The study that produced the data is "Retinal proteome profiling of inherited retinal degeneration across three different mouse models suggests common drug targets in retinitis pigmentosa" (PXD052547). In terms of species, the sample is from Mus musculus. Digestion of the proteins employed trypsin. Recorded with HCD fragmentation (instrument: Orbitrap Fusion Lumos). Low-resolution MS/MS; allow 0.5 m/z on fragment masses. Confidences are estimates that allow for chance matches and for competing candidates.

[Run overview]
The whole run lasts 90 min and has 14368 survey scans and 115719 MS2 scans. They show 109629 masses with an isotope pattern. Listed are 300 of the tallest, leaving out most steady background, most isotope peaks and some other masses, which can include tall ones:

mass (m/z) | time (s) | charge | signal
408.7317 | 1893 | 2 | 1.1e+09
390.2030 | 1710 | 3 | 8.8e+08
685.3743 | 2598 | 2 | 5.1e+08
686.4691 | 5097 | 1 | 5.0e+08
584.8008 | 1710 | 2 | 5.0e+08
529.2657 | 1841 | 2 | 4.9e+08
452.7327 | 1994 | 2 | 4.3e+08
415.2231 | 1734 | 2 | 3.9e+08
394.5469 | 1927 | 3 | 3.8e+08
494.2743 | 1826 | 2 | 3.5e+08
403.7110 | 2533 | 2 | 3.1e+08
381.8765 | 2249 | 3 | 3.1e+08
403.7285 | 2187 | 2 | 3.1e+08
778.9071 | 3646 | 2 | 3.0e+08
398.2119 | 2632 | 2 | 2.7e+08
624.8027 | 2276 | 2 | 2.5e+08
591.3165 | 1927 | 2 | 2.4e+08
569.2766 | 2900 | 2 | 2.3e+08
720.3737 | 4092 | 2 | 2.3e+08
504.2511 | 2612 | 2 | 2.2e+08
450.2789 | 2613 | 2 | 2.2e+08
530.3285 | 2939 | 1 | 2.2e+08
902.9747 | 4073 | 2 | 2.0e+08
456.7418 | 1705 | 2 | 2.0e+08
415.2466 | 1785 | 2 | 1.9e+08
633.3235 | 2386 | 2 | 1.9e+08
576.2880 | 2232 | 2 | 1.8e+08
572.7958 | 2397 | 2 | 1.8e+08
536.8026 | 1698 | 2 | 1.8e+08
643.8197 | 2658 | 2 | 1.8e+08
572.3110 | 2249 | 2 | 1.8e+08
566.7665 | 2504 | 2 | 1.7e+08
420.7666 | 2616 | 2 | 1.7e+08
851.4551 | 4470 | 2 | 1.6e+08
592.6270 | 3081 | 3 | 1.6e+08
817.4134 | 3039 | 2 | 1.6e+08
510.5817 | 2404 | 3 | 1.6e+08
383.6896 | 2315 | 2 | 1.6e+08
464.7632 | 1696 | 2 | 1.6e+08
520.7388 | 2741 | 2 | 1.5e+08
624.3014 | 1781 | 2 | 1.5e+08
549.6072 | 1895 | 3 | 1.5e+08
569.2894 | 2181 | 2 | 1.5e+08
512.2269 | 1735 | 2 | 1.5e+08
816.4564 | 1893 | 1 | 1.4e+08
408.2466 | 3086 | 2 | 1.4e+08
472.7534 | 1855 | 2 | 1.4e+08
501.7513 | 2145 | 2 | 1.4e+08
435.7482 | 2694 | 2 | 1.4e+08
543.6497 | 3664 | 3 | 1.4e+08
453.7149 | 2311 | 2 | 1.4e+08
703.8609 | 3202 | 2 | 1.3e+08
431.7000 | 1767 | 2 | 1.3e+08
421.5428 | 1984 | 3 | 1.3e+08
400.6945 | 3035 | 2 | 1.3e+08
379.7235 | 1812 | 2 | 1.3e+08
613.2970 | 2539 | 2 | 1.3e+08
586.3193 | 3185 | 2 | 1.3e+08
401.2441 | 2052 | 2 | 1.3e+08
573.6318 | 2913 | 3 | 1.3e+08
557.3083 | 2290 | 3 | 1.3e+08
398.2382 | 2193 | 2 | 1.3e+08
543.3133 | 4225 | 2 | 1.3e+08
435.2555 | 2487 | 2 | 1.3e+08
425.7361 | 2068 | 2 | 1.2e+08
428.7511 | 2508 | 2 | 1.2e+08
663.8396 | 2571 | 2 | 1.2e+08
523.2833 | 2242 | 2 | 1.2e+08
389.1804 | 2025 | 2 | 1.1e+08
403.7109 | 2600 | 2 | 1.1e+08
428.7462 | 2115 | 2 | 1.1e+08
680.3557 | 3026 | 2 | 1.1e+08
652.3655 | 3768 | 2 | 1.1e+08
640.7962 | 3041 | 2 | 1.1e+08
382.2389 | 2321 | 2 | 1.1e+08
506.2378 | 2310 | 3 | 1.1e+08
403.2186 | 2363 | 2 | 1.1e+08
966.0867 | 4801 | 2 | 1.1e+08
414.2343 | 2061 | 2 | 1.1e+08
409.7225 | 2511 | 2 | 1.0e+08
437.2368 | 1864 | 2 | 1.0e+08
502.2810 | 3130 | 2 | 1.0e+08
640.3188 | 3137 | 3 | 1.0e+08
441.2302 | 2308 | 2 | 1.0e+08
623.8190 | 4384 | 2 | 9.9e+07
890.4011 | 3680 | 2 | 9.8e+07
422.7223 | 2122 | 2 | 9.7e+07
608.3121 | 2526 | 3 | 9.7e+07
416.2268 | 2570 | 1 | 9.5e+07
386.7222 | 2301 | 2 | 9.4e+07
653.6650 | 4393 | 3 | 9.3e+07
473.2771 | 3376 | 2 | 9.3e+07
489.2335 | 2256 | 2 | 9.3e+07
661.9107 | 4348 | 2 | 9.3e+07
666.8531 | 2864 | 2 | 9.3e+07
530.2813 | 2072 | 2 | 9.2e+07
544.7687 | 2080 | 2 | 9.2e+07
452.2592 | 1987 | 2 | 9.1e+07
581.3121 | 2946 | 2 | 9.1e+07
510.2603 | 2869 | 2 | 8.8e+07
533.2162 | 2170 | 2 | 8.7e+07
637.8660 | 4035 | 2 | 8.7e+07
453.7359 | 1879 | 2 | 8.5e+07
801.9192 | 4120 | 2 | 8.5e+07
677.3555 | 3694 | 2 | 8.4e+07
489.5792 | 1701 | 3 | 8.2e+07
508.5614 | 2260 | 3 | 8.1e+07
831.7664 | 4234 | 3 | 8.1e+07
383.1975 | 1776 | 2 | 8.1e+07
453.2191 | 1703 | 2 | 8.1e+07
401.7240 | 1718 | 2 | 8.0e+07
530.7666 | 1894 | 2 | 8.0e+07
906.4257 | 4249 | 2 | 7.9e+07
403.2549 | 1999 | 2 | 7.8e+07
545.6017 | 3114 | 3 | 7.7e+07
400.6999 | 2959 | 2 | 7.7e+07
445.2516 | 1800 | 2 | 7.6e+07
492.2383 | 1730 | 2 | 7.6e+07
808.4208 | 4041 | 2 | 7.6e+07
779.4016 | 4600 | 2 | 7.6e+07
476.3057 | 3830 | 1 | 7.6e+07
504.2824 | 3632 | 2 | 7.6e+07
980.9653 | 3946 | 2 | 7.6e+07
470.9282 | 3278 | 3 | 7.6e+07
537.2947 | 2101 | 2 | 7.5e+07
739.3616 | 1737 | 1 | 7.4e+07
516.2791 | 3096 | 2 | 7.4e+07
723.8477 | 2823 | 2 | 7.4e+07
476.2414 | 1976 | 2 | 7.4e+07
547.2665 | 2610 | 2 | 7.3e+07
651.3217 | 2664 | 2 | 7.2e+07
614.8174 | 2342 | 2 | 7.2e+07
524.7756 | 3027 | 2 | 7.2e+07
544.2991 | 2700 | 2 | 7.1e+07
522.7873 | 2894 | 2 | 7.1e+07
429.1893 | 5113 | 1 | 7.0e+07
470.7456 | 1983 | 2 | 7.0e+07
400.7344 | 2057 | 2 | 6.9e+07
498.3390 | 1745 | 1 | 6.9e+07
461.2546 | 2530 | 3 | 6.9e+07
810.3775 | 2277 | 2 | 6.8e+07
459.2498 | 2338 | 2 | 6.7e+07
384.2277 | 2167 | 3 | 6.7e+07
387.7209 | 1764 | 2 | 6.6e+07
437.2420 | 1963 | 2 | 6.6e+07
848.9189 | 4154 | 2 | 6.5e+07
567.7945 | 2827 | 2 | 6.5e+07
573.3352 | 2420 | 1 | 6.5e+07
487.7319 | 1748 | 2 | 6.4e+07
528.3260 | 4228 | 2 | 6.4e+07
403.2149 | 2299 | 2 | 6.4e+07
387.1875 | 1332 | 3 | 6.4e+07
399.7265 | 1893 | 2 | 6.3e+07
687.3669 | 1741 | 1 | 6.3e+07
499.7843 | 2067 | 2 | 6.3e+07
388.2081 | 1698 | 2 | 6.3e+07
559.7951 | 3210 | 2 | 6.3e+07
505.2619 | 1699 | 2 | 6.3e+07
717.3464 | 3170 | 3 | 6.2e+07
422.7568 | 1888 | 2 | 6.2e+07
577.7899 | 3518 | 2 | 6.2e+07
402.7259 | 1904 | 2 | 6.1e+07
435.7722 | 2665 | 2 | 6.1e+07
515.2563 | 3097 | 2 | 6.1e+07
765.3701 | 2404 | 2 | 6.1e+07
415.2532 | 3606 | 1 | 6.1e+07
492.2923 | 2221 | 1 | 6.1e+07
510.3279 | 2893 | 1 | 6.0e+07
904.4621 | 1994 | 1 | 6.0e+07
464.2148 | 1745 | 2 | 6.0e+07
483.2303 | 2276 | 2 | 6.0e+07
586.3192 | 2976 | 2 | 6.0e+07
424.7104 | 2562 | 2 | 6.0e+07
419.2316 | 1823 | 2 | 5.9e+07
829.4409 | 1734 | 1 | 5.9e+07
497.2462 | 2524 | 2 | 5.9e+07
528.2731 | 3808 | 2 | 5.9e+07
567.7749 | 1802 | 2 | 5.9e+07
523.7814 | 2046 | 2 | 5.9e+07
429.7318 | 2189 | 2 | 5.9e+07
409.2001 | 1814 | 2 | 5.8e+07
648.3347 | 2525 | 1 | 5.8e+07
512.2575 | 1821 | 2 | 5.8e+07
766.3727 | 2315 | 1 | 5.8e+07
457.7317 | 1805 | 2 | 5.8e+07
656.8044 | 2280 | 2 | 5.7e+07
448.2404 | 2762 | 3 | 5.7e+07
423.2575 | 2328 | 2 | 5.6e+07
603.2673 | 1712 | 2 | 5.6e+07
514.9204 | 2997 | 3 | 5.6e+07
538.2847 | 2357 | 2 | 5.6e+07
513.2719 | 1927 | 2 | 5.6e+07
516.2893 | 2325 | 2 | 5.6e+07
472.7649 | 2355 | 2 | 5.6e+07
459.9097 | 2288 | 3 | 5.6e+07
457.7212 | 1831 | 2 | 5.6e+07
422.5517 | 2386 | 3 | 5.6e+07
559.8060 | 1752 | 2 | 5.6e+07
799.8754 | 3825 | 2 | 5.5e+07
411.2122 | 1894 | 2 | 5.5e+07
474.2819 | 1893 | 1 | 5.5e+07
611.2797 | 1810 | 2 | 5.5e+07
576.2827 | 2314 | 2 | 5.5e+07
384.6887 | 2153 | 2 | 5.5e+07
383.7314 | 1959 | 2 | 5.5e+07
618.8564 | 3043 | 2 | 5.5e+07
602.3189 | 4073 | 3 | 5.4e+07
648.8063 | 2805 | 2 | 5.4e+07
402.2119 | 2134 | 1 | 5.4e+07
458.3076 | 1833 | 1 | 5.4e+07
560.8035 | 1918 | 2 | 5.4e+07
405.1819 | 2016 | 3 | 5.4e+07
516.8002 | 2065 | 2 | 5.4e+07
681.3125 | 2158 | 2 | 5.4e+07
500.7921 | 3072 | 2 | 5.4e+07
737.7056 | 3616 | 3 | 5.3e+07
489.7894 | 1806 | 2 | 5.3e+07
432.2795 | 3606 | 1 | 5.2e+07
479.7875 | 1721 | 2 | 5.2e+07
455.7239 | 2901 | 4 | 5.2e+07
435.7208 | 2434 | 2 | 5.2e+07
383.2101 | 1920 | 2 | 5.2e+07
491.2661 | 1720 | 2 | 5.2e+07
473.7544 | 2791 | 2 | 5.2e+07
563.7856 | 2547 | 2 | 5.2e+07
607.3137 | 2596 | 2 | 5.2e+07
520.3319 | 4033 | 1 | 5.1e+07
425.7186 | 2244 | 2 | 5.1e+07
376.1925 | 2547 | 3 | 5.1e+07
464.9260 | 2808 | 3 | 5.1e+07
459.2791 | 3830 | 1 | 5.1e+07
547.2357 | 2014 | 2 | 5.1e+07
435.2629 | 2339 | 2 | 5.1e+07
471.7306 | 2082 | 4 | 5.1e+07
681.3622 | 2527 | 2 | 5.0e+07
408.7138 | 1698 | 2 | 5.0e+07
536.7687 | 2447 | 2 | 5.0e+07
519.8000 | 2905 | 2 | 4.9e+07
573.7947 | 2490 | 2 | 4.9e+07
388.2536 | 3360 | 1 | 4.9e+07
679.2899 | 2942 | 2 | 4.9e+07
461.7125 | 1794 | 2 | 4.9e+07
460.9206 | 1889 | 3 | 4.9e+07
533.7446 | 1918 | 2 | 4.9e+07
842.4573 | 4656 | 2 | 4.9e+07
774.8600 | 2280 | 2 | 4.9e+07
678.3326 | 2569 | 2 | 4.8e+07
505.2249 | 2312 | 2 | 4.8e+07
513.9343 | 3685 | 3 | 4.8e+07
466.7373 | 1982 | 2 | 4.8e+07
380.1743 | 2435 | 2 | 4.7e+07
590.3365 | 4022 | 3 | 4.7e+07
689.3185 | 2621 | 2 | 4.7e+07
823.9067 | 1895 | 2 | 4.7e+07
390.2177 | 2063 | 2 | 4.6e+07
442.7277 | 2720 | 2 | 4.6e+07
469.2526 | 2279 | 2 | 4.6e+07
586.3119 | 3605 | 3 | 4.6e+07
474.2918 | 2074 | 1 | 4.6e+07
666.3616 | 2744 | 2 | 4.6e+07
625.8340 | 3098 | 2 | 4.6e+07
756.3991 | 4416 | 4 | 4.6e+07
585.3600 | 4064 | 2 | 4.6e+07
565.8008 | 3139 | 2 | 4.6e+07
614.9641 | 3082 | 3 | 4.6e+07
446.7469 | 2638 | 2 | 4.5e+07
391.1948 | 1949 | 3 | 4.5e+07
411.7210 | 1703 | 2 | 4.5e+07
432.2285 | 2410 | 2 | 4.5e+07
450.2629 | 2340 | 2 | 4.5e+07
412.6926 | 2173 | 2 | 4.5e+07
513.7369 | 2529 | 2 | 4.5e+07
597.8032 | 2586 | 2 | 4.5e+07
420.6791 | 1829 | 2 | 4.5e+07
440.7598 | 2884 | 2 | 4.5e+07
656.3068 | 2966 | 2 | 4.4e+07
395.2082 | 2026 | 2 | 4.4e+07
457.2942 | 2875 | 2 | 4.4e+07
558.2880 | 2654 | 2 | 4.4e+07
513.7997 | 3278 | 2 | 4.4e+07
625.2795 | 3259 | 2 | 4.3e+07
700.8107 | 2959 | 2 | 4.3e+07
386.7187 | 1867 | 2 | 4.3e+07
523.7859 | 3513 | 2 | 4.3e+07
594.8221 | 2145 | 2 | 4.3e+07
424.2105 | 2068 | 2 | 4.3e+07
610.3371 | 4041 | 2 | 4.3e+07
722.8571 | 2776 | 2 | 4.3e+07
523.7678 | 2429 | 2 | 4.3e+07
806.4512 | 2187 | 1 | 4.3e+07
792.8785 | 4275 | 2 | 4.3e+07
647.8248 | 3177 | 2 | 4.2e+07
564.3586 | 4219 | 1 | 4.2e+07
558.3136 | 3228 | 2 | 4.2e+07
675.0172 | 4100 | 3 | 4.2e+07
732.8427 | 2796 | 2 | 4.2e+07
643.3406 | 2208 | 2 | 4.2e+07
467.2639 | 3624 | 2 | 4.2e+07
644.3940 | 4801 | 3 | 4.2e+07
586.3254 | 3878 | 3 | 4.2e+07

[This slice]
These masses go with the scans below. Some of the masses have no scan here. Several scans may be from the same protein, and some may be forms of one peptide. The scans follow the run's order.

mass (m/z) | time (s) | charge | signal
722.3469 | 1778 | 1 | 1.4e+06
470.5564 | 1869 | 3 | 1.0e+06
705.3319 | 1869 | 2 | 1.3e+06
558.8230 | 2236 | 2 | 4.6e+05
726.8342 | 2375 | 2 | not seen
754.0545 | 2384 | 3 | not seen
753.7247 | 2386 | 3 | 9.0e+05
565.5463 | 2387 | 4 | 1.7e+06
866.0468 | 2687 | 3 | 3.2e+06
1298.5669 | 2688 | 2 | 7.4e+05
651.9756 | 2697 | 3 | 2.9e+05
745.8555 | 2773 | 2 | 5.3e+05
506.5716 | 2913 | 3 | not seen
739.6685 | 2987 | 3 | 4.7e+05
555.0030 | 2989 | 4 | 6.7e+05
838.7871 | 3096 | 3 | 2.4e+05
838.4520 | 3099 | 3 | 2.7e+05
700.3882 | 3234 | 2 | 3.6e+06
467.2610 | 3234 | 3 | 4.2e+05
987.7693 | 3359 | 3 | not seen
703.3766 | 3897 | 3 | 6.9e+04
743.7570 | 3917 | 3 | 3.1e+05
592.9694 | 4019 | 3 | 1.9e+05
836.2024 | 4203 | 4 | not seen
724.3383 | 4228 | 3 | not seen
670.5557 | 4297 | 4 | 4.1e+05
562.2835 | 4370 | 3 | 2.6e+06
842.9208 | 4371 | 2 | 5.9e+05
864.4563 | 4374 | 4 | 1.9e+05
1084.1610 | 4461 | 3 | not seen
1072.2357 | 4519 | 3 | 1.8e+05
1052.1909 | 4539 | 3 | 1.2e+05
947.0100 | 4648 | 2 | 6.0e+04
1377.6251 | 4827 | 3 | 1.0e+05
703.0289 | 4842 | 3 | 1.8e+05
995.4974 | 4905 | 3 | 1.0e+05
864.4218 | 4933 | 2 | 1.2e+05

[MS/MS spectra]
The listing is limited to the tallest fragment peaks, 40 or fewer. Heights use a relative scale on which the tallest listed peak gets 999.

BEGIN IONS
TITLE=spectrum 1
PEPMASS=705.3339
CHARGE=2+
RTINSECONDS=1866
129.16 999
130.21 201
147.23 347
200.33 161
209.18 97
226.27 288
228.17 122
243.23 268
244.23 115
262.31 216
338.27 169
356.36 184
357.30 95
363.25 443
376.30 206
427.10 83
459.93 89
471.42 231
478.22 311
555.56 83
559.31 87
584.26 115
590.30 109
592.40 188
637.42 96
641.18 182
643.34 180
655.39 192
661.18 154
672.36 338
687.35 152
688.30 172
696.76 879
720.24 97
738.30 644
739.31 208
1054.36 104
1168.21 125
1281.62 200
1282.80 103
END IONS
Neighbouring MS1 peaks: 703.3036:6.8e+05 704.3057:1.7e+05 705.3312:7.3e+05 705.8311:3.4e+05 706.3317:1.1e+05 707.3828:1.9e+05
Plausible peptides:
  KNIDSNPYDTDK (0.99)
Ion assignments: y1-H2O 129.16, y1 147.23, b2-NH3 226.27, b2 243.23, y2 262.31, b3-H2O 338.27, b3 356.36, y3 363.25, y7++ 427.10, b4 471.42, y4 478.22, y10++ 584.26, y5 641.18, b6-NH3 655.39, b6 672.36, p-H2O++ 696.76, y6 738.30, y6 13C 739.31, y9 1054.36, y11 1281.62, y11 13C 1282.80

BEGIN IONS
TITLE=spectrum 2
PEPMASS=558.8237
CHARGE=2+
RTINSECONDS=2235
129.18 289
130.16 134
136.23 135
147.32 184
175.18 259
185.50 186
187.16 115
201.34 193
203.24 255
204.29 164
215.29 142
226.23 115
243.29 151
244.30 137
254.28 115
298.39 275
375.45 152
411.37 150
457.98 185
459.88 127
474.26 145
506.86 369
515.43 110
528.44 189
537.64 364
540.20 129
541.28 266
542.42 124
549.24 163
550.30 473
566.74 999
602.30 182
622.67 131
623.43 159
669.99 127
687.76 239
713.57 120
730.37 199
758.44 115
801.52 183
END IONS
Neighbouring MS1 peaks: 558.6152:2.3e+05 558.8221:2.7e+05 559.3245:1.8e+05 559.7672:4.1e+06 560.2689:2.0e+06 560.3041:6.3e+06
Plausible peptides:
  TTIAQQVK[Carbamyl]GK (0.90)
Ion assignments: y1-H2O 129.18, y1 147.32, a2 175.18, y2-NH3 187.16, b2 203.24, b3-H2O 298.39, y3 375.45, y4 474.26, b5 515.43, p-H2O++ 550.30, y5 602.30, y6 730.37, y7 801.52

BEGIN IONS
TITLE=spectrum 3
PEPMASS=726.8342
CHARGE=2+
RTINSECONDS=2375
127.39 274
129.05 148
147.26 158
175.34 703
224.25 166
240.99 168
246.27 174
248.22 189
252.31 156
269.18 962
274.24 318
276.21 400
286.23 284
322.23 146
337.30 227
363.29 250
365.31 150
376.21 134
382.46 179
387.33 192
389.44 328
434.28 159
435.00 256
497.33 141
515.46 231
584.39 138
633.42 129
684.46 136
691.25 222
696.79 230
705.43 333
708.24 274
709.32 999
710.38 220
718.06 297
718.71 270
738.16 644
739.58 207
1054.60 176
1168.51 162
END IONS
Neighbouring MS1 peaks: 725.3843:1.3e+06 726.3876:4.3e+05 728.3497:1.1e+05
Plausible peptides:
  K[Carbamyl]NIDSNPYDTDK (0.40)
Ion assignments: y1-H2O 129.05, y1 147.26, b2-NH3 269.18, b2 286.23, y3 363.29, b3-NH3 382.46, b4-NH3 497.33, b5-NH3 or y10++ 584.39, p-H2O++ 718.06, p-NH3++ 718.71, y6 738.16, y9 1054.60

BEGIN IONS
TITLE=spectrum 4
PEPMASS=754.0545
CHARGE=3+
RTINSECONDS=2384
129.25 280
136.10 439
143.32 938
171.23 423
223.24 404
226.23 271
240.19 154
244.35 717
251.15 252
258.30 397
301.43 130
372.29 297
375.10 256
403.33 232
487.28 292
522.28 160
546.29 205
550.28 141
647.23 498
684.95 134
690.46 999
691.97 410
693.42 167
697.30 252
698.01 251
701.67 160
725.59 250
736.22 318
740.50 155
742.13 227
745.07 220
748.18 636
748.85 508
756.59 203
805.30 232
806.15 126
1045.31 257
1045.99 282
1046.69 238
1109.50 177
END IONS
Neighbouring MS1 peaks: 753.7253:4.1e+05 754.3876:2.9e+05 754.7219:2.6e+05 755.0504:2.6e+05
Plausible peptides:
  GLSYETTESPRPVGQ[Deamidated]VADKPK (0.65)
  GLSYETTESPR[Deamidated]PVGQVADKPK (0.15)
These differ only in where the modification sits.
Ion assignments for the leading candidate: y1-H2O 129.25, imm. Y 136.10, a2 143.32, b2 171.23, y2-H2O 226.23, b3-H2O 240.19, y2 244.35, b3 258.30, y3 372.29, b4-H2O 403.33, y4 487.28, a5 522.28, b5 550.28, y12++ 647.23, y13++ 690.46, p-H2O+++ 748.18, y19++ 1045.99

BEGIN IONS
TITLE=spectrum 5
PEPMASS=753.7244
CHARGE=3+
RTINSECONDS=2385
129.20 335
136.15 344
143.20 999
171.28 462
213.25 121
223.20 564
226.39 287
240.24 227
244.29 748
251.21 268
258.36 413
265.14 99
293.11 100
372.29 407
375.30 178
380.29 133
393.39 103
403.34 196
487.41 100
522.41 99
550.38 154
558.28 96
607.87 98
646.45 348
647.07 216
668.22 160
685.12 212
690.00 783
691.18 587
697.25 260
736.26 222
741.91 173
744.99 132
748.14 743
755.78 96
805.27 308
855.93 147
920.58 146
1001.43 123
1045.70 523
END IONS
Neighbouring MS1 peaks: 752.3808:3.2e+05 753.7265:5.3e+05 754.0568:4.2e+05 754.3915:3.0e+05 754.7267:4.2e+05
Plausible peptides:
  GLSYETTESPRPVGQVADKPK (0.99)
Ion assignments: y1-H2O 129.20, imm. Y 136.15, a2 143.20, b2 171.28, y2-H2O 226.39, b3-H2O 240.24, y2 244.29, b3 258.36, y3 372.29, b4-H2O 403.34, y4 487.41, a5 522.41, b5 550.38, y5 558.28, y12++ 646.45, y18+++ 668.22, y13++ 690.00, y19+++ 697.25, p-H2O+++ 748.14, y15++ 805.27, y16++ 855.93

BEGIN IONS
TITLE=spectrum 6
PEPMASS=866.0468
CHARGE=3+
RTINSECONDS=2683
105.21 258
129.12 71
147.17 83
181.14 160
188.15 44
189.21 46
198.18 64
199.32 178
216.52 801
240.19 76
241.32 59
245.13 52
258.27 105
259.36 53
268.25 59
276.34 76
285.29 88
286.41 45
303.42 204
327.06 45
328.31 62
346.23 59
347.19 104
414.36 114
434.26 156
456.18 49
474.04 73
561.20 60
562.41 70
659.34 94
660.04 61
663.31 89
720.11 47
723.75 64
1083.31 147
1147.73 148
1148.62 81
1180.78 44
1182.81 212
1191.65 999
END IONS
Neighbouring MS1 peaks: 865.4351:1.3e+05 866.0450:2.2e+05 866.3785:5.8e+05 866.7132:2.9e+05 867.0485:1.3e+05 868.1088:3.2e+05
Plausible peptides:
  SQSEEQSEASSEHLEQFTQSAEK (0.99)
Ion assignments: y1-H2O 129.12, y1 147.17, a2 188.15, b2-H2O 198.18, b2-NH3 199.32, y2-H2O 258.27, y2 276.34, b3-H2O 285.29, b3 303.42, y3 347.19, b4-H2O 414.36, y4 434.26, b5 561.20, y5 562.41, y11++ 659.34, y6 663.31, y19++ 1083.31, y20++ 1147.73, y10 1180.78

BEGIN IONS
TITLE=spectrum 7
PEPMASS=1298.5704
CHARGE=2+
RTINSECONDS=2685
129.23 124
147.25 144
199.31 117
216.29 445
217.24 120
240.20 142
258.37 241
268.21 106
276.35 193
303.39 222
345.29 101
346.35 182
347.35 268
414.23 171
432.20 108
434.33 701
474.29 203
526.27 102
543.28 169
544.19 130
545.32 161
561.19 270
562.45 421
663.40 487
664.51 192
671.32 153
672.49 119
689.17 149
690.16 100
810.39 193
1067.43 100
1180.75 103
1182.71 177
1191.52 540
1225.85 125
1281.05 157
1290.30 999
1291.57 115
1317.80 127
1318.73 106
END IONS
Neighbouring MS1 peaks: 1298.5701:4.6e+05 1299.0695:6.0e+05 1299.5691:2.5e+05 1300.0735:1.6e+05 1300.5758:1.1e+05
Same neutral mass as scan 6, in a different charge state and at about the same time. Shared peaks include scan 6's b5, y1, y2, y3, y4, y5, y6 and y10.
Plausible peptides:
  SQSEEQSEASSEHLEQFTQSAEK (0.99)
Ion assignments: y1-H2O 129.23, y1 147.25, b2-NH3 199.31, b2 216.29, y2-H2O 258.37, y2 276.35, b3 303.39, y3 347.35, b4-H2O 414.23, b4 432.20, y4 434.33, b5-H2O 543.28, y5-NH3 545.32, b5 561.19, y5 562.45, y6 663.40, y6 13C 664.51, b6-H2O 671.32, b6 689.17, y7 810.39, y9 1067.43, y10 1180.75, y21++ 1191.52, b22++ 1225.85, y11 1317.80, y11 13C 1318.73

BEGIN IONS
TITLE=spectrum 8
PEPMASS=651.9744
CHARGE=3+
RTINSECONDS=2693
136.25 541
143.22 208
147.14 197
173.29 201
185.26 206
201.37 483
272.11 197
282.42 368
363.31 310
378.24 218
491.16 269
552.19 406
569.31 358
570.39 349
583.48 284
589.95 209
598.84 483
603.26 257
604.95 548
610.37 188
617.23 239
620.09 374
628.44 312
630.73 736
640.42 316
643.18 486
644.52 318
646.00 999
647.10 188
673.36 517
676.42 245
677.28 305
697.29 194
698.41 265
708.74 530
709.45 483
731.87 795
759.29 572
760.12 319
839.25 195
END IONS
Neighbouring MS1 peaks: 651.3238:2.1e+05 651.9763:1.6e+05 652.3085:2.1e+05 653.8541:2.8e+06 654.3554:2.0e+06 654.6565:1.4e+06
Plausible peptides:
  AAM[Oxidation]FTAGSNFNHVVQSEK (0.99)
Ion assignments: b2 143.22, y1 147.14, b3-H2O 272.11, y3 363.31, y4 491.16, y16+++ 604.95, y17+++ 628.44, p-H2O+++ 646.00, y12++ 673.36, y13++ 708.74, y14++ 759.29

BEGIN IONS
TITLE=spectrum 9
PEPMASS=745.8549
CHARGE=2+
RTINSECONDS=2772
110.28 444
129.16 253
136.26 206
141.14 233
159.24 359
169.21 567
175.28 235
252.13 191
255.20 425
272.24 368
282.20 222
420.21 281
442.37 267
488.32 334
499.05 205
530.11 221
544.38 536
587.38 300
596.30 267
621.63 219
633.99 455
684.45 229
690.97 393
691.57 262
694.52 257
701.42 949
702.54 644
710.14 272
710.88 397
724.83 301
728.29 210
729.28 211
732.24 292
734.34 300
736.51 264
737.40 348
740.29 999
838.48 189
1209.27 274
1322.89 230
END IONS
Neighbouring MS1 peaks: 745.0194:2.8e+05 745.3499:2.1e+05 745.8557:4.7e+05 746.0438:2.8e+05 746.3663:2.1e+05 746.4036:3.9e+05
Plausible peptides:
  APLC[Carbamidomethyl]TEQFGSGAPR (0.99)
Ion assignments: a2 141.14, b2 169.21, y1 175.28, y2 272.24, b3 282.20, b4 442.37, y6 544.38, y11-H2O++ 596.30, y7 691.57, y12 1322.89

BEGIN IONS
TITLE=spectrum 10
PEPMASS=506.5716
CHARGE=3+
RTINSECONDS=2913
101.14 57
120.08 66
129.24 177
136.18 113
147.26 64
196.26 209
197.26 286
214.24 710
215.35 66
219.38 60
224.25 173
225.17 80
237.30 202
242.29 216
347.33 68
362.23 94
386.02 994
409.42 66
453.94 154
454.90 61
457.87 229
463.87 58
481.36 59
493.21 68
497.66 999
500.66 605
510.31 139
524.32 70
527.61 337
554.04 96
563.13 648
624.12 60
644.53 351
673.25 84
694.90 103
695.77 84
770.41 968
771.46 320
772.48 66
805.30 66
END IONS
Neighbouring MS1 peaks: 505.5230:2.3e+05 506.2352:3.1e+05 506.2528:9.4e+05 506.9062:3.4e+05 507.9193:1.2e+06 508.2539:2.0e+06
Plausible peptides:
  NRDSTSSPGWGTPR (0.55)
  GATYAFTGSHYWR at M+1 (0.20)
More than one peptide fits the precursor and some of the fragments.
Ion assignments for the leading candidate: b2++ 136.18, b4++ 237.30, b3 or y7++ 386.02, y9-H2O++ 463.87, p-H2O+++ 500.66, y6 673.25, y7 770.41, y7 13C 771.46

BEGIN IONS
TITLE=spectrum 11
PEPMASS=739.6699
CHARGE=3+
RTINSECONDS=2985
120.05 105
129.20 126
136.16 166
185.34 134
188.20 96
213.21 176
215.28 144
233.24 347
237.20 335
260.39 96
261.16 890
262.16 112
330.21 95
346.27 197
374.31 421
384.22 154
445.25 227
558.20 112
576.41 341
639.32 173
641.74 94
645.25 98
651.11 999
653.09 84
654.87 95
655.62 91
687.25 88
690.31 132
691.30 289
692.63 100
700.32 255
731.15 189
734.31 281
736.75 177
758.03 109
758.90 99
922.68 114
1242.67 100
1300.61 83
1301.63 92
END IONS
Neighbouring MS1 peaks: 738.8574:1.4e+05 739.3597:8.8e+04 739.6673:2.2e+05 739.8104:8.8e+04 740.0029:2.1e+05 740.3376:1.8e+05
Plausible peptides:
  MEIVDDDVPSFHAHGYQEK (0.90)
Ion assignments: imm. F 120.05, y1-H2O 129.20, imm. Y 136.16, a2 233.24, b4++ 237.20, b2 261.16, a3 346.27, b3 374.31, a4 445.25, y15-H2O+++ 576.41, y11++ 651.11, y17+++ 653.09, b18+++ or y12-H2O++ 691.30, y12++ 700.32, y13++ 758.03, y16++ 922.68, y11 1300.61

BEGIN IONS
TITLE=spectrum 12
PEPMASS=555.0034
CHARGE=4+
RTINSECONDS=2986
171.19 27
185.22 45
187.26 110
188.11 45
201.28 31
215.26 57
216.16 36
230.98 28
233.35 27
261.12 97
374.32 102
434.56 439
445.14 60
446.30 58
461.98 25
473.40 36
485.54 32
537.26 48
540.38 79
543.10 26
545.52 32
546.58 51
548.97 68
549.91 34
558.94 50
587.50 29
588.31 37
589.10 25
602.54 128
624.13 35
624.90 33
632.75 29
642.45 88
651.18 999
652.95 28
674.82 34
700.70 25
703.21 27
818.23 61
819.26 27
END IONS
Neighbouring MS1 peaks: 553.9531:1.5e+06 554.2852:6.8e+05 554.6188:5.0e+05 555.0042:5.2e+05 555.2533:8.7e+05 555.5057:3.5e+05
Same neutral mass as scan 11, in a different charge state and at about the same time. Shared peaks include scan 11's b2, b3 and y11++.
Plausible peptides:
  MEIVDDDVPSFHAHGYQEK (0.99)
Ion assignments: b2 261.12, b3 374.32, y11+++ 434.56, b4 473.40, y9++ 558.94, b5 588.31, y10++ 602.54, y11++ 651.18, b6 703.21, b7 818.23, b7 13C 819.26

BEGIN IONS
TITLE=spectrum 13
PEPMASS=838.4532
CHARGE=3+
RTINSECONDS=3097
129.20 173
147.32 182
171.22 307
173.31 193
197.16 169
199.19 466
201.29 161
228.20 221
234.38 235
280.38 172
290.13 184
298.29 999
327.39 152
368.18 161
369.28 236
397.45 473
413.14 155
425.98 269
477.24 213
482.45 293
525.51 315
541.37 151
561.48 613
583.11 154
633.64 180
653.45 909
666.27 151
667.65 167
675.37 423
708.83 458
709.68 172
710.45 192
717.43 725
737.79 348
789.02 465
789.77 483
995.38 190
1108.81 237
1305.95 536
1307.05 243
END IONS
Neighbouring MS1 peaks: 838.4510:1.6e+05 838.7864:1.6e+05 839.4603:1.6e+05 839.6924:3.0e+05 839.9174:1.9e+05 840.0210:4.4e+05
Plausible peptides:
  TPVVQNAASIVQPSPAHVGQQGLSK (0.99)
Ion assignments: y1-H2O 129.20, y1 147.32, a2 171.22, b2 199.19, y2 234.38, b3-H2O 280.38, b3 298.29, b4 397.45, b5 525.51, y11++ 561.48, y13++ or b13++ 653.45, b7 710.45, y7 or y14++ 717.43, y20++ 995.38, y22++ 1108.81, y13 or b13 1305.95

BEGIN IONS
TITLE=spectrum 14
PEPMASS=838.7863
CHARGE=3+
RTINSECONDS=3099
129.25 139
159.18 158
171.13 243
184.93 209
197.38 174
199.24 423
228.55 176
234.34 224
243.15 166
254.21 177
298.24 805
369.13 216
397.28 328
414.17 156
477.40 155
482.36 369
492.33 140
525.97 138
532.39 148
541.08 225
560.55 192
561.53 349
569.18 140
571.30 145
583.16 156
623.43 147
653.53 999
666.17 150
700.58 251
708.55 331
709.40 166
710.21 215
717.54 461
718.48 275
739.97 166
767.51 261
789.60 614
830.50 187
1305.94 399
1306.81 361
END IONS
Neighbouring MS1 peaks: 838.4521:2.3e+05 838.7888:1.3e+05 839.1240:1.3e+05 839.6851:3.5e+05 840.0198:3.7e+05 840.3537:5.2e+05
Plausible peptides:
  TPVVQNAASIVQPSPAHVGQQGLSK at M+1 (0.75)
  TPVVQNAASIVQ[Deamidated]PSPAHVGQQGLSK (0.05)
The 1 Da shift has two readings: isotope or deamidation.
Ion assignments for the leading candidate: y1-H2O 129.25, a2 171.13, b2 199.24, y2 234.34, b3 298.24, b4 397.28, y9++ 477.40, y5 532.39, b11++ 541.08, y11++ 561.53, y13++ or b13++ 653.53, y7-NH3 or y21-H2O+++ 700.58, y14-H2O++ 708.55, y7 717.54, y7 13C 718.48, b13 or y13 1305.94

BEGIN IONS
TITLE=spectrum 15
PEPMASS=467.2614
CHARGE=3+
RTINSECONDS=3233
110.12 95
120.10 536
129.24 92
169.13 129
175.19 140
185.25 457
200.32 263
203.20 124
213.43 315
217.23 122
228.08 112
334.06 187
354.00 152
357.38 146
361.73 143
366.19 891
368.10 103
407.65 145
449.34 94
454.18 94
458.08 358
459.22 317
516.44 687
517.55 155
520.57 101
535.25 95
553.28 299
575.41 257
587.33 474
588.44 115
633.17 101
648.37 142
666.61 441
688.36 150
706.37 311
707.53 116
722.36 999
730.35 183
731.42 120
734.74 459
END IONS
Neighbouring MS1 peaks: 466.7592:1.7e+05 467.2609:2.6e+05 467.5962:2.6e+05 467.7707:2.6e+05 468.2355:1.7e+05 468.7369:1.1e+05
Plausible peptides:
  PASTPVIFAGGQVR (0.99)
Ion assignments: imm. F 120.10, b2 169.13, y1 175.19, b7++ 334.06, b4 357.38, y7++ 368.10, b8++ 407.65, b5 454.18, y5 516.44, y5 13C 517.55, b6 553.28, y6 587.33, y6 13C 588.44, b7 666.61

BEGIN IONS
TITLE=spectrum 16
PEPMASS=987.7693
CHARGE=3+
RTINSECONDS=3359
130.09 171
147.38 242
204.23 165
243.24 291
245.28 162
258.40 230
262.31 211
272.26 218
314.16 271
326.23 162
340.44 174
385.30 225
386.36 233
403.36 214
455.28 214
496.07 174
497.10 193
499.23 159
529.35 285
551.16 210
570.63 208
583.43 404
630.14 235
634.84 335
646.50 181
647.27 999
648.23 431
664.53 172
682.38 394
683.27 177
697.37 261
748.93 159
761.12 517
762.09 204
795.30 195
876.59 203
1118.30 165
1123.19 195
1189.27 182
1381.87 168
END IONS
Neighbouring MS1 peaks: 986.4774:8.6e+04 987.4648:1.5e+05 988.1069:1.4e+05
Plausible peptides:
  ASHLGSELGGTEELC[Carbamidomethyl]C[Carbamidomethyl]AAELDNPM[Oxidation]QQK (0.99)
Ion assignments: y1-NH3 130.09, y1 147.38, y3-H2O 385.30, y3-NH3 386.36, y3 403.36, b10++ 455.28, b12++ 570.63, b13++ 634.84, y5 647.27, y5 13C 648.23, b7 682.38, b7 13C 683.27, y6 761.12, y6 13C 762.09, b8 795.30, y7 876.59, b14 1381.87

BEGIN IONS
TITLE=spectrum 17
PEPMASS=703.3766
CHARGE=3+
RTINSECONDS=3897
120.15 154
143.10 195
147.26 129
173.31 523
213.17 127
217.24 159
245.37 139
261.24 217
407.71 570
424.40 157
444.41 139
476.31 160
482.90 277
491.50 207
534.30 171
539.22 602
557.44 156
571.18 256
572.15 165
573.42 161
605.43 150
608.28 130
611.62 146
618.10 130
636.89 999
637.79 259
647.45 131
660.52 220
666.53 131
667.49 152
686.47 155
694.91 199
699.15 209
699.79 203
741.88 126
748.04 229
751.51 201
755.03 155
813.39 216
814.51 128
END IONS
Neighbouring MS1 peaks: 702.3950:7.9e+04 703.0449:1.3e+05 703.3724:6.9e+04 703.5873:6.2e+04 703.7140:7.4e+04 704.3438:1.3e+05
Plausible peptides: not identified

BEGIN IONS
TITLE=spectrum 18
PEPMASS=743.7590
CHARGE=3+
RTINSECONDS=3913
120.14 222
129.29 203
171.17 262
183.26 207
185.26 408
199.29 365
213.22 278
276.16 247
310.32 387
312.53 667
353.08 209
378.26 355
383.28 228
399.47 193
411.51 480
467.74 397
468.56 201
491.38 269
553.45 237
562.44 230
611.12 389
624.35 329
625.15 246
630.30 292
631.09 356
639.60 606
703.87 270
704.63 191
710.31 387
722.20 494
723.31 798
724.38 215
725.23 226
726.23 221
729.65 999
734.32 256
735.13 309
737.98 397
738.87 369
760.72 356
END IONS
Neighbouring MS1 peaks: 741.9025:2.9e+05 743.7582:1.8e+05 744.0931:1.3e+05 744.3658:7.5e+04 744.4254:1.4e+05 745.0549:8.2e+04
Plausible peptides:
  TPLVSVLLEGPPHSGK[Carbamyl]TALAAK (0.25)
  TPLVSVLLEGPPHSGKTALAAK[Carbamyl] (0.10)
These differ only in where the modification sits.
Ion assignments for the leading candidate: y1-H2O 129.29, a2 171.17, b2 199.29, b3 312.53, b4 411.51, y11++ 562.44, y12++ 611.12, y13++ 639.60, y14++ 703.87, b15-H2O++ 734.32, p-H2O+++ 737.98, y15++ 760.72

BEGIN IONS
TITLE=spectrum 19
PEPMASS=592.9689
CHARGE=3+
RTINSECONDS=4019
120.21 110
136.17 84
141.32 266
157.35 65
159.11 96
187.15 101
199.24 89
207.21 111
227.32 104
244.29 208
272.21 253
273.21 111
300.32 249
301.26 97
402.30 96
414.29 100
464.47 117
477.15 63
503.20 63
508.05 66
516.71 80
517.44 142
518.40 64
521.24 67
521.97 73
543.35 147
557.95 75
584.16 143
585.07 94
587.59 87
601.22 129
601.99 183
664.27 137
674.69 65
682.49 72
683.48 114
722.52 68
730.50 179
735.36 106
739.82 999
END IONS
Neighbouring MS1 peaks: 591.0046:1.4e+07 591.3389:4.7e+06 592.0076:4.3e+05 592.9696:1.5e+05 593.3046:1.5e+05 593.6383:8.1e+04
Plausible peptides:
  LWLYHELSAFN[Deamidated]GTPK (0.98)
Ion assignments: imm. F 120.21, imm. Y 136.17, imm. W 159.11, y2 244.29, a2 272.21, b2 300.32, y4 402.30, y5 517.44, y5 13C 518.40, b8++ 521.97, y6 664.27, y7 735.36, y13++ 739.82

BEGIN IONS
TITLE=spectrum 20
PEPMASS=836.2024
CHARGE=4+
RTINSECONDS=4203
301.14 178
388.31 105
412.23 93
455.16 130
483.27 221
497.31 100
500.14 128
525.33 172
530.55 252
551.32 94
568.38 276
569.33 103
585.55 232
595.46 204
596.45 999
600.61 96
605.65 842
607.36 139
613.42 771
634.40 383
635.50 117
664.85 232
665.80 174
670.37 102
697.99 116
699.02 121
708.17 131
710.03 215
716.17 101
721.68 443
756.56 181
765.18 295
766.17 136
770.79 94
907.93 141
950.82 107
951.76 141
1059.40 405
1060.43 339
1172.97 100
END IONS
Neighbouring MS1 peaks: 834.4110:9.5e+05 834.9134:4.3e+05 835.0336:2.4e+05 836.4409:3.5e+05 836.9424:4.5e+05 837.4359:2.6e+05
Plausible peptides:
  KIGELEVGQMENISPGQIIDEPIRPVNIPR (0.90)
Ion assignments: y16+++ 605.65, y17+++ 634.40, b12++ 664.85, b6 670.37, y12++ or y19+++ 710.03, b13++ 721.68, b14++ 765.18, y16++ 907.93

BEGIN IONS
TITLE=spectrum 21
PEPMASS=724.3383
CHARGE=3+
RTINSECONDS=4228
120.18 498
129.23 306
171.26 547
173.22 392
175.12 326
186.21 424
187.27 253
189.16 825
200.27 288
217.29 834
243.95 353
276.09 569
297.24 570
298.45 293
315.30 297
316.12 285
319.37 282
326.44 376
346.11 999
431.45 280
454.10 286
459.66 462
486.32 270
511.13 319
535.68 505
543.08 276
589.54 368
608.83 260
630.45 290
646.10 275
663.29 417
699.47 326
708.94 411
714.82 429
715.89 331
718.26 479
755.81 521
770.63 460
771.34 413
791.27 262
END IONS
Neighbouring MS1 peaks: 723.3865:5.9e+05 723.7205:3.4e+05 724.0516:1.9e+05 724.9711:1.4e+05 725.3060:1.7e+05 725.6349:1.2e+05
Plausible peptides:
  SEEITTGSAWFSFLESHN[Deamidated]K (0.40)
Ion assignments: imm. F 120.18, y1-H2O 129.23, a2 189.16, y3++ 200.27, b2 217.29, b3 346.11, y4 486.32, b7 718.26, y13++ 755.81

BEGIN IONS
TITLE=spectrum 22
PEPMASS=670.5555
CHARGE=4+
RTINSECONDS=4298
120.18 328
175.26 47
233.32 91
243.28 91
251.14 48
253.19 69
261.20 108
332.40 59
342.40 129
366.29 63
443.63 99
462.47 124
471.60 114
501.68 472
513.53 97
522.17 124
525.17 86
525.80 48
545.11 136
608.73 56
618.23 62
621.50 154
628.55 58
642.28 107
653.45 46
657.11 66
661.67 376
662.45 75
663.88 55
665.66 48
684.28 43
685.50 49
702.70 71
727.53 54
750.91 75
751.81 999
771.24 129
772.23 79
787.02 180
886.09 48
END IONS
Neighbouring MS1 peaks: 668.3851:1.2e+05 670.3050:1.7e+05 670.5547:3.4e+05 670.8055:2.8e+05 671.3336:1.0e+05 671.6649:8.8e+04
Plausible peptides:
  DHLFEESTFAPYIDELSDEQHR at M+1 (0.85)
Ion assignments: imm. F 120.18, y1 175.26, b2 253.19, b3 366.29, y12+++ 501.68, y13+++ 525.17, y10++ 621.50, b5 642.28, y5 684.28, y11++ 702.70, y12++ 751.81, y6 or b6 771.24, y13++ 787.02

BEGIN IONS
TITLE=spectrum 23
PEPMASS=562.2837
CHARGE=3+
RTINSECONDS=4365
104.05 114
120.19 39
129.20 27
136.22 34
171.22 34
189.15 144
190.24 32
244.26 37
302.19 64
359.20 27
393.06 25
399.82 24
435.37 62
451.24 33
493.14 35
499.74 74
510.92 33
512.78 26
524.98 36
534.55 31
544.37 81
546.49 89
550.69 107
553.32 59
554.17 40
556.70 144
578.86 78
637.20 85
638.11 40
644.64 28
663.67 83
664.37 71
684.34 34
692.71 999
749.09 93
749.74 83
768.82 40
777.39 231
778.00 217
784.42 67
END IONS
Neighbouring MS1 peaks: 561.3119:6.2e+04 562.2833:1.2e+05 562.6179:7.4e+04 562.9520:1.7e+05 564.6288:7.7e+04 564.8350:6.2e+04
Plausible peptides:
  MGIGGLDKEFSDIFR (0.99)
Ion assignments: imm. M 104.05, imm. F 120.19, b2 189.15, b3 302.19, b4 359.20, y3 435.37, b9++ 451.24, b10++ 524.98, p-H2O+++ 556.70, y9++ 578.86, y5 637.20, y5 13C 638.11, y11++ 663.67, y12++ 692.71, y13++ 749.09, y14++ 777.39, y6 784.42

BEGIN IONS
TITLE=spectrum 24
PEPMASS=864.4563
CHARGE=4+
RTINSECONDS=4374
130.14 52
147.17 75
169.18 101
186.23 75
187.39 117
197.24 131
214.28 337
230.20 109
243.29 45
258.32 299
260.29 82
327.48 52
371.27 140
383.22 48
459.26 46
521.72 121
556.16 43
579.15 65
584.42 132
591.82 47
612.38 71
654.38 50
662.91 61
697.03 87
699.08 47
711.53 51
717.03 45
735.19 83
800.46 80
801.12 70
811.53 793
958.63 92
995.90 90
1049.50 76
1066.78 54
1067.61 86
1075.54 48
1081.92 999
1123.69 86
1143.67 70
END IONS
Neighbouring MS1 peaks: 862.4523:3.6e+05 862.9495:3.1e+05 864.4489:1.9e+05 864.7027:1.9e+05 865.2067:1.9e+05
Plausible peptides:
  VNPC[Carbamidomethyl]IGGVILFHETLYQK[Carbamyl]ADDGRPFPQVIK (0.30)
Ion assignments: y1-NH3 130.14, y1 147.17, a2 186.23, b2-NH3 197.24, b2 214.28, y2-NH3 243.29, y2 260.29, y9++ 521.72, y10++ 579.15, y5 584.42, b12++ 654.38, y18+++ 717.03, y20+++ or y7-NH3 811.53, y26+++ 995.90

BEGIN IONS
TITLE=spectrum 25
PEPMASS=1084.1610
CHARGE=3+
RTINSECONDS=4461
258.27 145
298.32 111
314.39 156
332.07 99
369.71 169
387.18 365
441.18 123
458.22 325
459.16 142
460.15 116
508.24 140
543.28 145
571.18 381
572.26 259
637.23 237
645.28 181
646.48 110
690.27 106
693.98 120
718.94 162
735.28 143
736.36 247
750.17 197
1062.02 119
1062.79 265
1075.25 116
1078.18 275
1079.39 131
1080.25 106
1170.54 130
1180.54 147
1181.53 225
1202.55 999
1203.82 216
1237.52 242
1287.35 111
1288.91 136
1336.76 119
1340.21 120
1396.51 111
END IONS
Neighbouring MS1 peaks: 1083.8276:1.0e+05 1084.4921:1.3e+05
Plausible peptides:
  APLC[Carbamidomethyl]TEQFGSGAPRGC[Carbamidomethyl]SAAADGSLQ[Deamidated]WDGARR (0.15)
  APLC[Carbamidomethyl]TEQ[Deamidated]FGSGAPRGC[Carbamidomethyl]SAAADGSLQWDGARR (0.15)
  APLC[Carbamidomethyl]TEQFGSGAPRGC[Carbamidomethyl]SAAADGSLQWDGARR at M+1 (0.10)
Ion assignments for the leading candidate: y4-H2O 441.18, b5 543.28, p-H2O+++ 1078.18, b24++ 1181.53, b12-NH3 1202.55, b25-NH3++ or b25-H2O++ 1237.52

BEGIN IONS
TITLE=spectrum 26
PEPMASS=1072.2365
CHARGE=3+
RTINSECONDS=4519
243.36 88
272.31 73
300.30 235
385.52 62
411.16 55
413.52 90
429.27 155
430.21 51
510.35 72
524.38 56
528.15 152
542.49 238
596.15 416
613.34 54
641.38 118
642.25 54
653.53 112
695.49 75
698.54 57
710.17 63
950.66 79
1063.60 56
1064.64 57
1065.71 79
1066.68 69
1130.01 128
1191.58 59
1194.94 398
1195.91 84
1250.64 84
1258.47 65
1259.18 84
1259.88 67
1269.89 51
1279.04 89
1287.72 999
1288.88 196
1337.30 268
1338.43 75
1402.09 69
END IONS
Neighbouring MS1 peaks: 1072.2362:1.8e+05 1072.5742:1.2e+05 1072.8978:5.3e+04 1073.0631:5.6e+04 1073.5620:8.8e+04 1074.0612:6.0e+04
Plausible peptides:
  IGELEVGQMEN[Deamidated]ISPGQIIDEPIRPVNIPR (0.35)
  IGELEVGQ[Deamidated]MENISPGQIIDEPIRPVNIPR (0.25)
  IGELEVGQMENISPGQ[Deamidated]IIDEPIRPVNIPR (0.20)
  IGELEVGQMENISPGQIIDEPIRPVN[Deamidated]IPR (0.05)
These differ only in where the modification sits.
Ion assignments for the leading candidate: b3 300.30, y3 385.52, b4 413.52, b5-H2O 524.38, b5 542.49, y10++ 596.15, b6 641.38, b6 13C 642.25, y11++ 653.53, y6 695.49, b7 698.54, y12++ 710.17, y20++ 1130.01, y21++ 1194.94, y22-H2O++ or y22-NH3++ 1250.64, y22++ 1259.18, y23-H2O++ 1279.04, y23++ 1287.72, y24++ 1337.30

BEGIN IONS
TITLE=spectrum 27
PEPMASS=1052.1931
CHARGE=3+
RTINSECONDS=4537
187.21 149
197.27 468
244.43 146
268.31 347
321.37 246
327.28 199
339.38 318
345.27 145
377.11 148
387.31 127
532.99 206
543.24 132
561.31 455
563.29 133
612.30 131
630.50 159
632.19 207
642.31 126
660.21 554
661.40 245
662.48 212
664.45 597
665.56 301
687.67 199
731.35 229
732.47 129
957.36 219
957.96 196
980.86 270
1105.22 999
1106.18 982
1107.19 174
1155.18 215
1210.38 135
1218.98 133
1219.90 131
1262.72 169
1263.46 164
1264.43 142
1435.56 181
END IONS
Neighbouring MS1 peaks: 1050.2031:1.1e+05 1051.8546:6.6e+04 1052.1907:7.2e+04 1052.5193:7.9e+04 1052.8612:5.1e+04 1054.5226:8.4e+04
Plausible peptides:
  LTAPSC[Carbamidomethyl]SEVPLQGYQQALEASMKPFVSSK at M+1 (0.90)
Ion assignments: a2 187.21, b2-H2O 197.27, b3-H2O 268.31, y3 321.37, b6-H2O 612.30, b6 630.50, y6 664.45, y6 13C 665.56, y27+++ 980.86, y20++ 1105.22, y22-H2O++ or y11 1210.38, y22++ 1218.98, y23++ 1262.72

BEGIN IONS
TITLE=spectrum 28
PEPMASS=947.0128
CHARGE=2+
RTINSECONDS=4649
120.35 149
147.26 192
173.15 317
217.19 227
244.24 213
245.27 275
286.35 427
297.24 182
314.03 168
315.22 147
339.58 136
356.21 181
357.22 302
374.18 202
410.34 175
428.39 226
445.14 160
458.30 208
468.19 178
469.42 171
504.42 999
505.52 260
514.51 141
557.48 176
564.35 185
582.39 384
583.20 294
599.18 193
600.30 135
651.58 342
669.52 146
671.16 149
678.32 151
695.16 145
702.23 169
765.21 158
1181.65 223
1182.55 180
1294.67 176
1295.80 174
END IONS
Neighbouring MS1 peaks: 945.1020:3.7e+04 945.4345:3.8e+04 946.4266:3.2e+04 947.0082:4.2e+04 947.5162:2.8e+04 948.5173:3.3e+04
Plausible peptides:
  TALAAK[Carbamyl]IAEESNFPFIK (0.90)
Ion assignments: imm. F 120.35, y1 147.26, b2 173.15, b3 286.35, b4 357.22, b5-H2O 410.34, b5 428.39, y4 504.42, y4 13C 505.52, b6-NH3 582.39, b6 599.18, y5 651.58, y10 1181.65, y10 13C 1182.55, y11 1294.67, y11 13C 1295.80

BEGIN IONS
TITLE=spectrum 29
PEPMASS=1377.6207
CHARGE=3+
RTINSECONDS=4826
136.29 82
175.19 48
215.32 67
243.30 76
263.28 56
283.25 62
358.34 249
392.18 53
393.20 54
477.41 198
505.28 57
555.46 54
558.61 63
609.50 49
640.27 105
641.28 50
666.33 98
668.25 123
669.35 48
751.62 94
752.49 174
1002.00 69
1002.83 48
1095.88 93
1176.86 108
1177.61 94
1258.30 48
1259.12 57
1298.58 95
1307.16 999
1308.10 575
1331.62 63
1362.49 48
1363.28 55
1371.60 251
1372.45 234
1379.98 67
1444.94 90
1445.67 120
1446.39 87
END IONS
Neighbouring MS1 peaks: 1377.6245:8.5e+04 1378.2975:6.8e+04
Plausible peptides:
  LEDFYSASSELFEPYYGEGGVDGDGDITRPENIN[Deamidated]AFR (0.55)
  LEDFYSASSELFEPYYGEGGVDGDGDITRPEN[Deamidated]INAFR (0.25)
These differ only in where the modification sits.
Ion assignments for the leading candidate: imm. Y 136.29, y1 175.19, b2 243.30, b3 358.34, y3 393.20, b4 505.28, a5 640.27, y11++ 666.33, b5 668.25, b5 13C 669.35, y13++ 752.49, y21++ 1095.88, y22++ 1176.86, y24-NH3++ or y24-H2O++ 1298.58, y24++ 1307.16, y11 1331.62, y25-H2O++ 1362.49, y26++ 1444.94

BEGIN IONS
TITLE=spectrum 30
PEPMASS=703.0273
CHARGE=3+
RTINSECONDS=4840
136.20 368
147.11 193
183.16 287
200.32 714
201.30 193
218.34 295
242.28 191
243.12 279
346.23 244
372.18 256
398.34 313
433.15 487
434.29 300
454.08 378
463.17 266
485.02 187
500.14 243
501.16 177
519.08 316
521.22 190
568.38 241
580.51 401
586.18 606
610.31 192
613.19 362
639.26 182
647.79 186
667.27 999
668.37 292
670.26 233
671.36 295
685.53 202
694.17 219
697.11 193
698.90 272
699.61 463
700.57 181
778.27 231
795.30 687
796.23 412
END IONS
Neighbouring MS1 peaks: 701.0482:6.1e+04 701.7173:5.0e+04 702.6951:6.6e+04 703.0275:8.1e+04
Plausible peptides:
  AQASEVLLEELQQSFSQAK at M+1 (0.85)
Ion assignments: y1 147.11, y2 218.34, a3 243.12, y3 346.23, y7++ 398.34, y4 433.15, y9++ 519.08, y5 580.51, b6 586.18, y6 667.27, y6 13C 668.37, a7 671.36, y7-NH3 778.27, y7 795.30, y7 13C 796.23

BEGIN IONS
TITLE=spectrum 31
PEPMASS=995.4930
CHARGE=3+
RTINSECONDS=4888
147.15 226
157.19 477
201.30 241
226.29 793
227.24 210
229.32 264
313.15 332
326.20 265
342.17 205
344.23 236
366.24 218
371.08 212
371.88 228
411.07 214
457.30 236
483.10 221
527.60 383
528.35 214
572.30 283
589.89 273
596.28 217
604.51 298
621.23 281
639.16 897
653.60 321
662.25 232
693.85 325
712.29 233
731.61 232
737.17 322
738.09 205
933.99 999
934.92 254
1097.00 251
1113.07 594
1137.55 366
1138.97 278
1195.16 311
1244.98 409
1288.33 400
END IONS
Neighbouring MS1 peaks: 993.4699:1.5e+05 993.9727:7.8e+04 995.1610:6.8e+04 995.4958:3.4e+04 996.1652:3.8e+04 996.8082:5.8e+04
Plausible peptides:
  ALPQSVDPLDIETVEAVN[Deamidated]WGLDSYSHK (0.60)
Ion assignments: y1 147.15, a2 157.19, y3 371.08, b6 596.28, y10++ 604.51, y5 621.23, y20++ 1137.55, y21++ 1195.16, y22++ 1244.98, y23++ 1288.33

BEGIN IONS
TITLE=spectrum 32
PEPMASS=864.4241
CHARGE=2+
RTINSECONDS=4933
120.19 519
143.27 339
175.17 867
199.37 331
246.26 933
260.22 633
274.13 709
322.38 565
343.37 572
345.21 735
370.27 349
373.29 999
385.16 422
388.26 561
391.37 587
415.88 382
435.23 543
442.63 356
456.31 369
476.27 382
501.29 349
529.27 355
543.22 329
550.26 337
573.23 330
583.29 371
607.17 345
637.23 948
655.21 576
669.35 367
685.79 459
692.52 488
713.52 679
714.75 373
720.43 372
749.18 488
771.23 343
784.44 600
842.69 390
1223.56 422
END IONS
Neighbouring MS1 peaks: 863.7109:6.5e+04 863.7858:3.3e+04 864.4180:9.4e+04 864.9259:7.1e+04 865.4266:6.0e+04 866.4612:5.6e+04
Compared with scan 23, the neutral mass is about 43.00 Da heavier. The peaks in common include scan 23's y3, y5 and y6.
Plausible peptides:
  MGIGGLDK[Carbamyl]EFSDIFR (0.80)
Ion assignments: imm. F 120.19, y1 175.17, a3 274.13, y2 322.38, y3 435.23, b6 529.27, y4 550.26, y5 637.23, y6 784.44

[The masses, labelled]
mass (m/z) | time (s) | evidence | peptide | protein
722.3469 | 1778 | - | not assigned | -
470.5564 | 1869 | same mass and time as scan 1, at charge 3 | KNIDSNPYDTDK | Nsf
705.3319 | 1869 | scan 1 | KNIDSNPYDTDK | Nsf
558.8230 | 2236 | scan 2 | TTIAQQVK[Carbamyl]GK | Nsf
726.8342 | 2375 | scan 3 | K[Carbamyl]NIDSNPYDTDK (only a guess) | Nsf, if the peptide is right
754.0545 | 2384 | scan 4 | GLSYETTESPRPVGQ[Deamidated]VADKPK (uncertain) | Rtn1, if the peptide is right
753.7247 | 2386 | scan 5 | GLSYETTESPRPVGQVADKPK | Rtn1
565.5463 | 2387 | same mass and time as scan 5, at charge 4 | GLSYETTESPRPVGQVADKPK | Rtn1
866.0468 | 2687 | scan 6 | SQSEEQSEASSEHLEQFTQSAEK | Fam169a
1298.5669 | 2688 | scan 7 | SQSEEQSEASSEHLEQFTQSAEK | Fam169a
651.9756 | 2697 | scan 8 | AAM[Oxidation]FTAGSNFNHVVQSEK | Icmt
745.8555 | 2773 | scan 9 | APLC[Carbamidomethyl]TEQFGSGAPR | Rusf1
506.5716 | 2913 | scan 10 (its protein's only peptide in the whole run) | NRDSTSSPGWGTPR (uncertain) | Sfswap, if the peptide is right (rests on one peptide)
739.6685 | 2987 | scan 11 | MEIVDDDVPSFHAHGYQEK | Crybb2
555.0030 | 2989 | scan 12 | MEIVDDDVPSFHAHGYQEK | Crybb2
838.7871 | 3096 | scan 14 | TPVVQNAASIVQPSPAHVGQQGLSK at M+1 (uncertain) | Gatad2b, if the peptide is right
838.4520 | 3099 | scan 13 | TPVVQNAASIVQPSPAHVGQQGLSK | Gatad2b
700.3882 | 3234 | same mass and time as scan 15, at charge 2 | PASTPVIFAGGQVR | Pcbp3
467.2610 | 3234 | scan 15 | PASTPVIFAGGQVR | Pcbp3
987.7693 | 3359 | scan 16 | ASHLGSELGGTEELC[Carbamidomethyl]C[Carbamidomethyl]AAELDNPM[Oxidation]QQK | C2cd2l
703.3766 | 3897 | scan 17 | not assigned | -
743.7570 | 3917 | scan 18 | TPLVSVLLEGPPHSGK[Carbamyl]TALAAK (only a guess) | Nsf, if the peptide is right
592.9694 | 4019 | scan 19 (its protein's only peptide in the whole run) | LWLYHELSAFN[Deamidated]GTPK | Scgb2b24 (rests on one peptide)
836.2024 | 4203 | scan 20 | KIGELEVGQMENISPGQIIDEPIRPVNIPR | Myo5a
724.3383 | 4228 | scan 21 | SEEITTGSAWFSFLESHN[Deamidated]K (only a guess) | Pea15, if the peptide is right
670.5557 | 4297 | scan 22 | DHLFEESTFAPYIDELSDEQHR at M+1 | Rtn1
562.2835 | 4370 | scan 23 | MGIGGLDKEFSDIFR | Nsf
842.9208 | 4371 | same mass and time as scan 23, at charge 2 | MGIGGLDKEFSDIFR | Nsf
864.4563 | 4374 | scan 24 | VNPC[Carbamidomethyl]IGGVILFHETLYQK[Carbamyl]ADDGRPFPQVIK (only a guess) | Aldoa, if the peptide is right
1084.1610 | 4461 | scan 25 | APLC[Carbamidomethyl]TEQFGSGAPRGC[Carbamidomethyl]SAAADGSLQ[Deamidated]WDGARR (only a guess) | Rusf1, if the peptide is right
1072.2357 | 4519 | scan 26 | IGELEVGQMEN[Deamidated]ISPGQIIDEPIRPVNIPR (site uncertain) | Myo5a
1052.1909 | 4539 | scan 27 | LTAPSC[Carbamidomethyl]SEVPLQGYQQALEASMKPFVSSK at M+1 | Mecr
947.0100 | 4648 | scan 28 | TALAAK[Carbamyl]IAEESNFPFIK | Nsf
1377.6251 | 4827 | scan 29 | LEDFYSASSELFEPYYGEGGVDGDGDITRPENIN[Deamidated]AFR (site uncertain) | Cmtr1
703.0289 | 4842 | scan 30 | AQASEVLLEELQQSFSQAK at M+1 | Rabep1
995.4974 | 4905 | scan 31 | ALPQSVDPLDIETVEAVN[Deamidated]WGLDSYSHK (uncertain) | Fhip2a, if the peptide is right
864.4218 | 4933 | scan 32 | MGIGGLDK[Carbamyl]EFSDIFR (uncertain) | Nsf, if the peptide is right

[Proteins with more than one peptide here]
- Scans 1, 2, 23 and 28: 4 peptides of Vesicle-fusing ATPase (Nsf, P46460). These scans cover residues 105-116, 218-232, 550-566 and 692-701 of its 744 residues. Scans 3, 18 and 32 may belong here too.
- Scans 5 and 22: 2 peptides of Reticulon-1 (Rtn1, Q8K0T0). These scans cover residues 252-273 and 365-385 of its 780 residues. Scan 4 may belong here too.
- Scans 20 and 26: 2 peptides of Unconventional myosin-Va (Myo5a, Q99104). These scans cover residues 1437-1466 of its 1853 residues.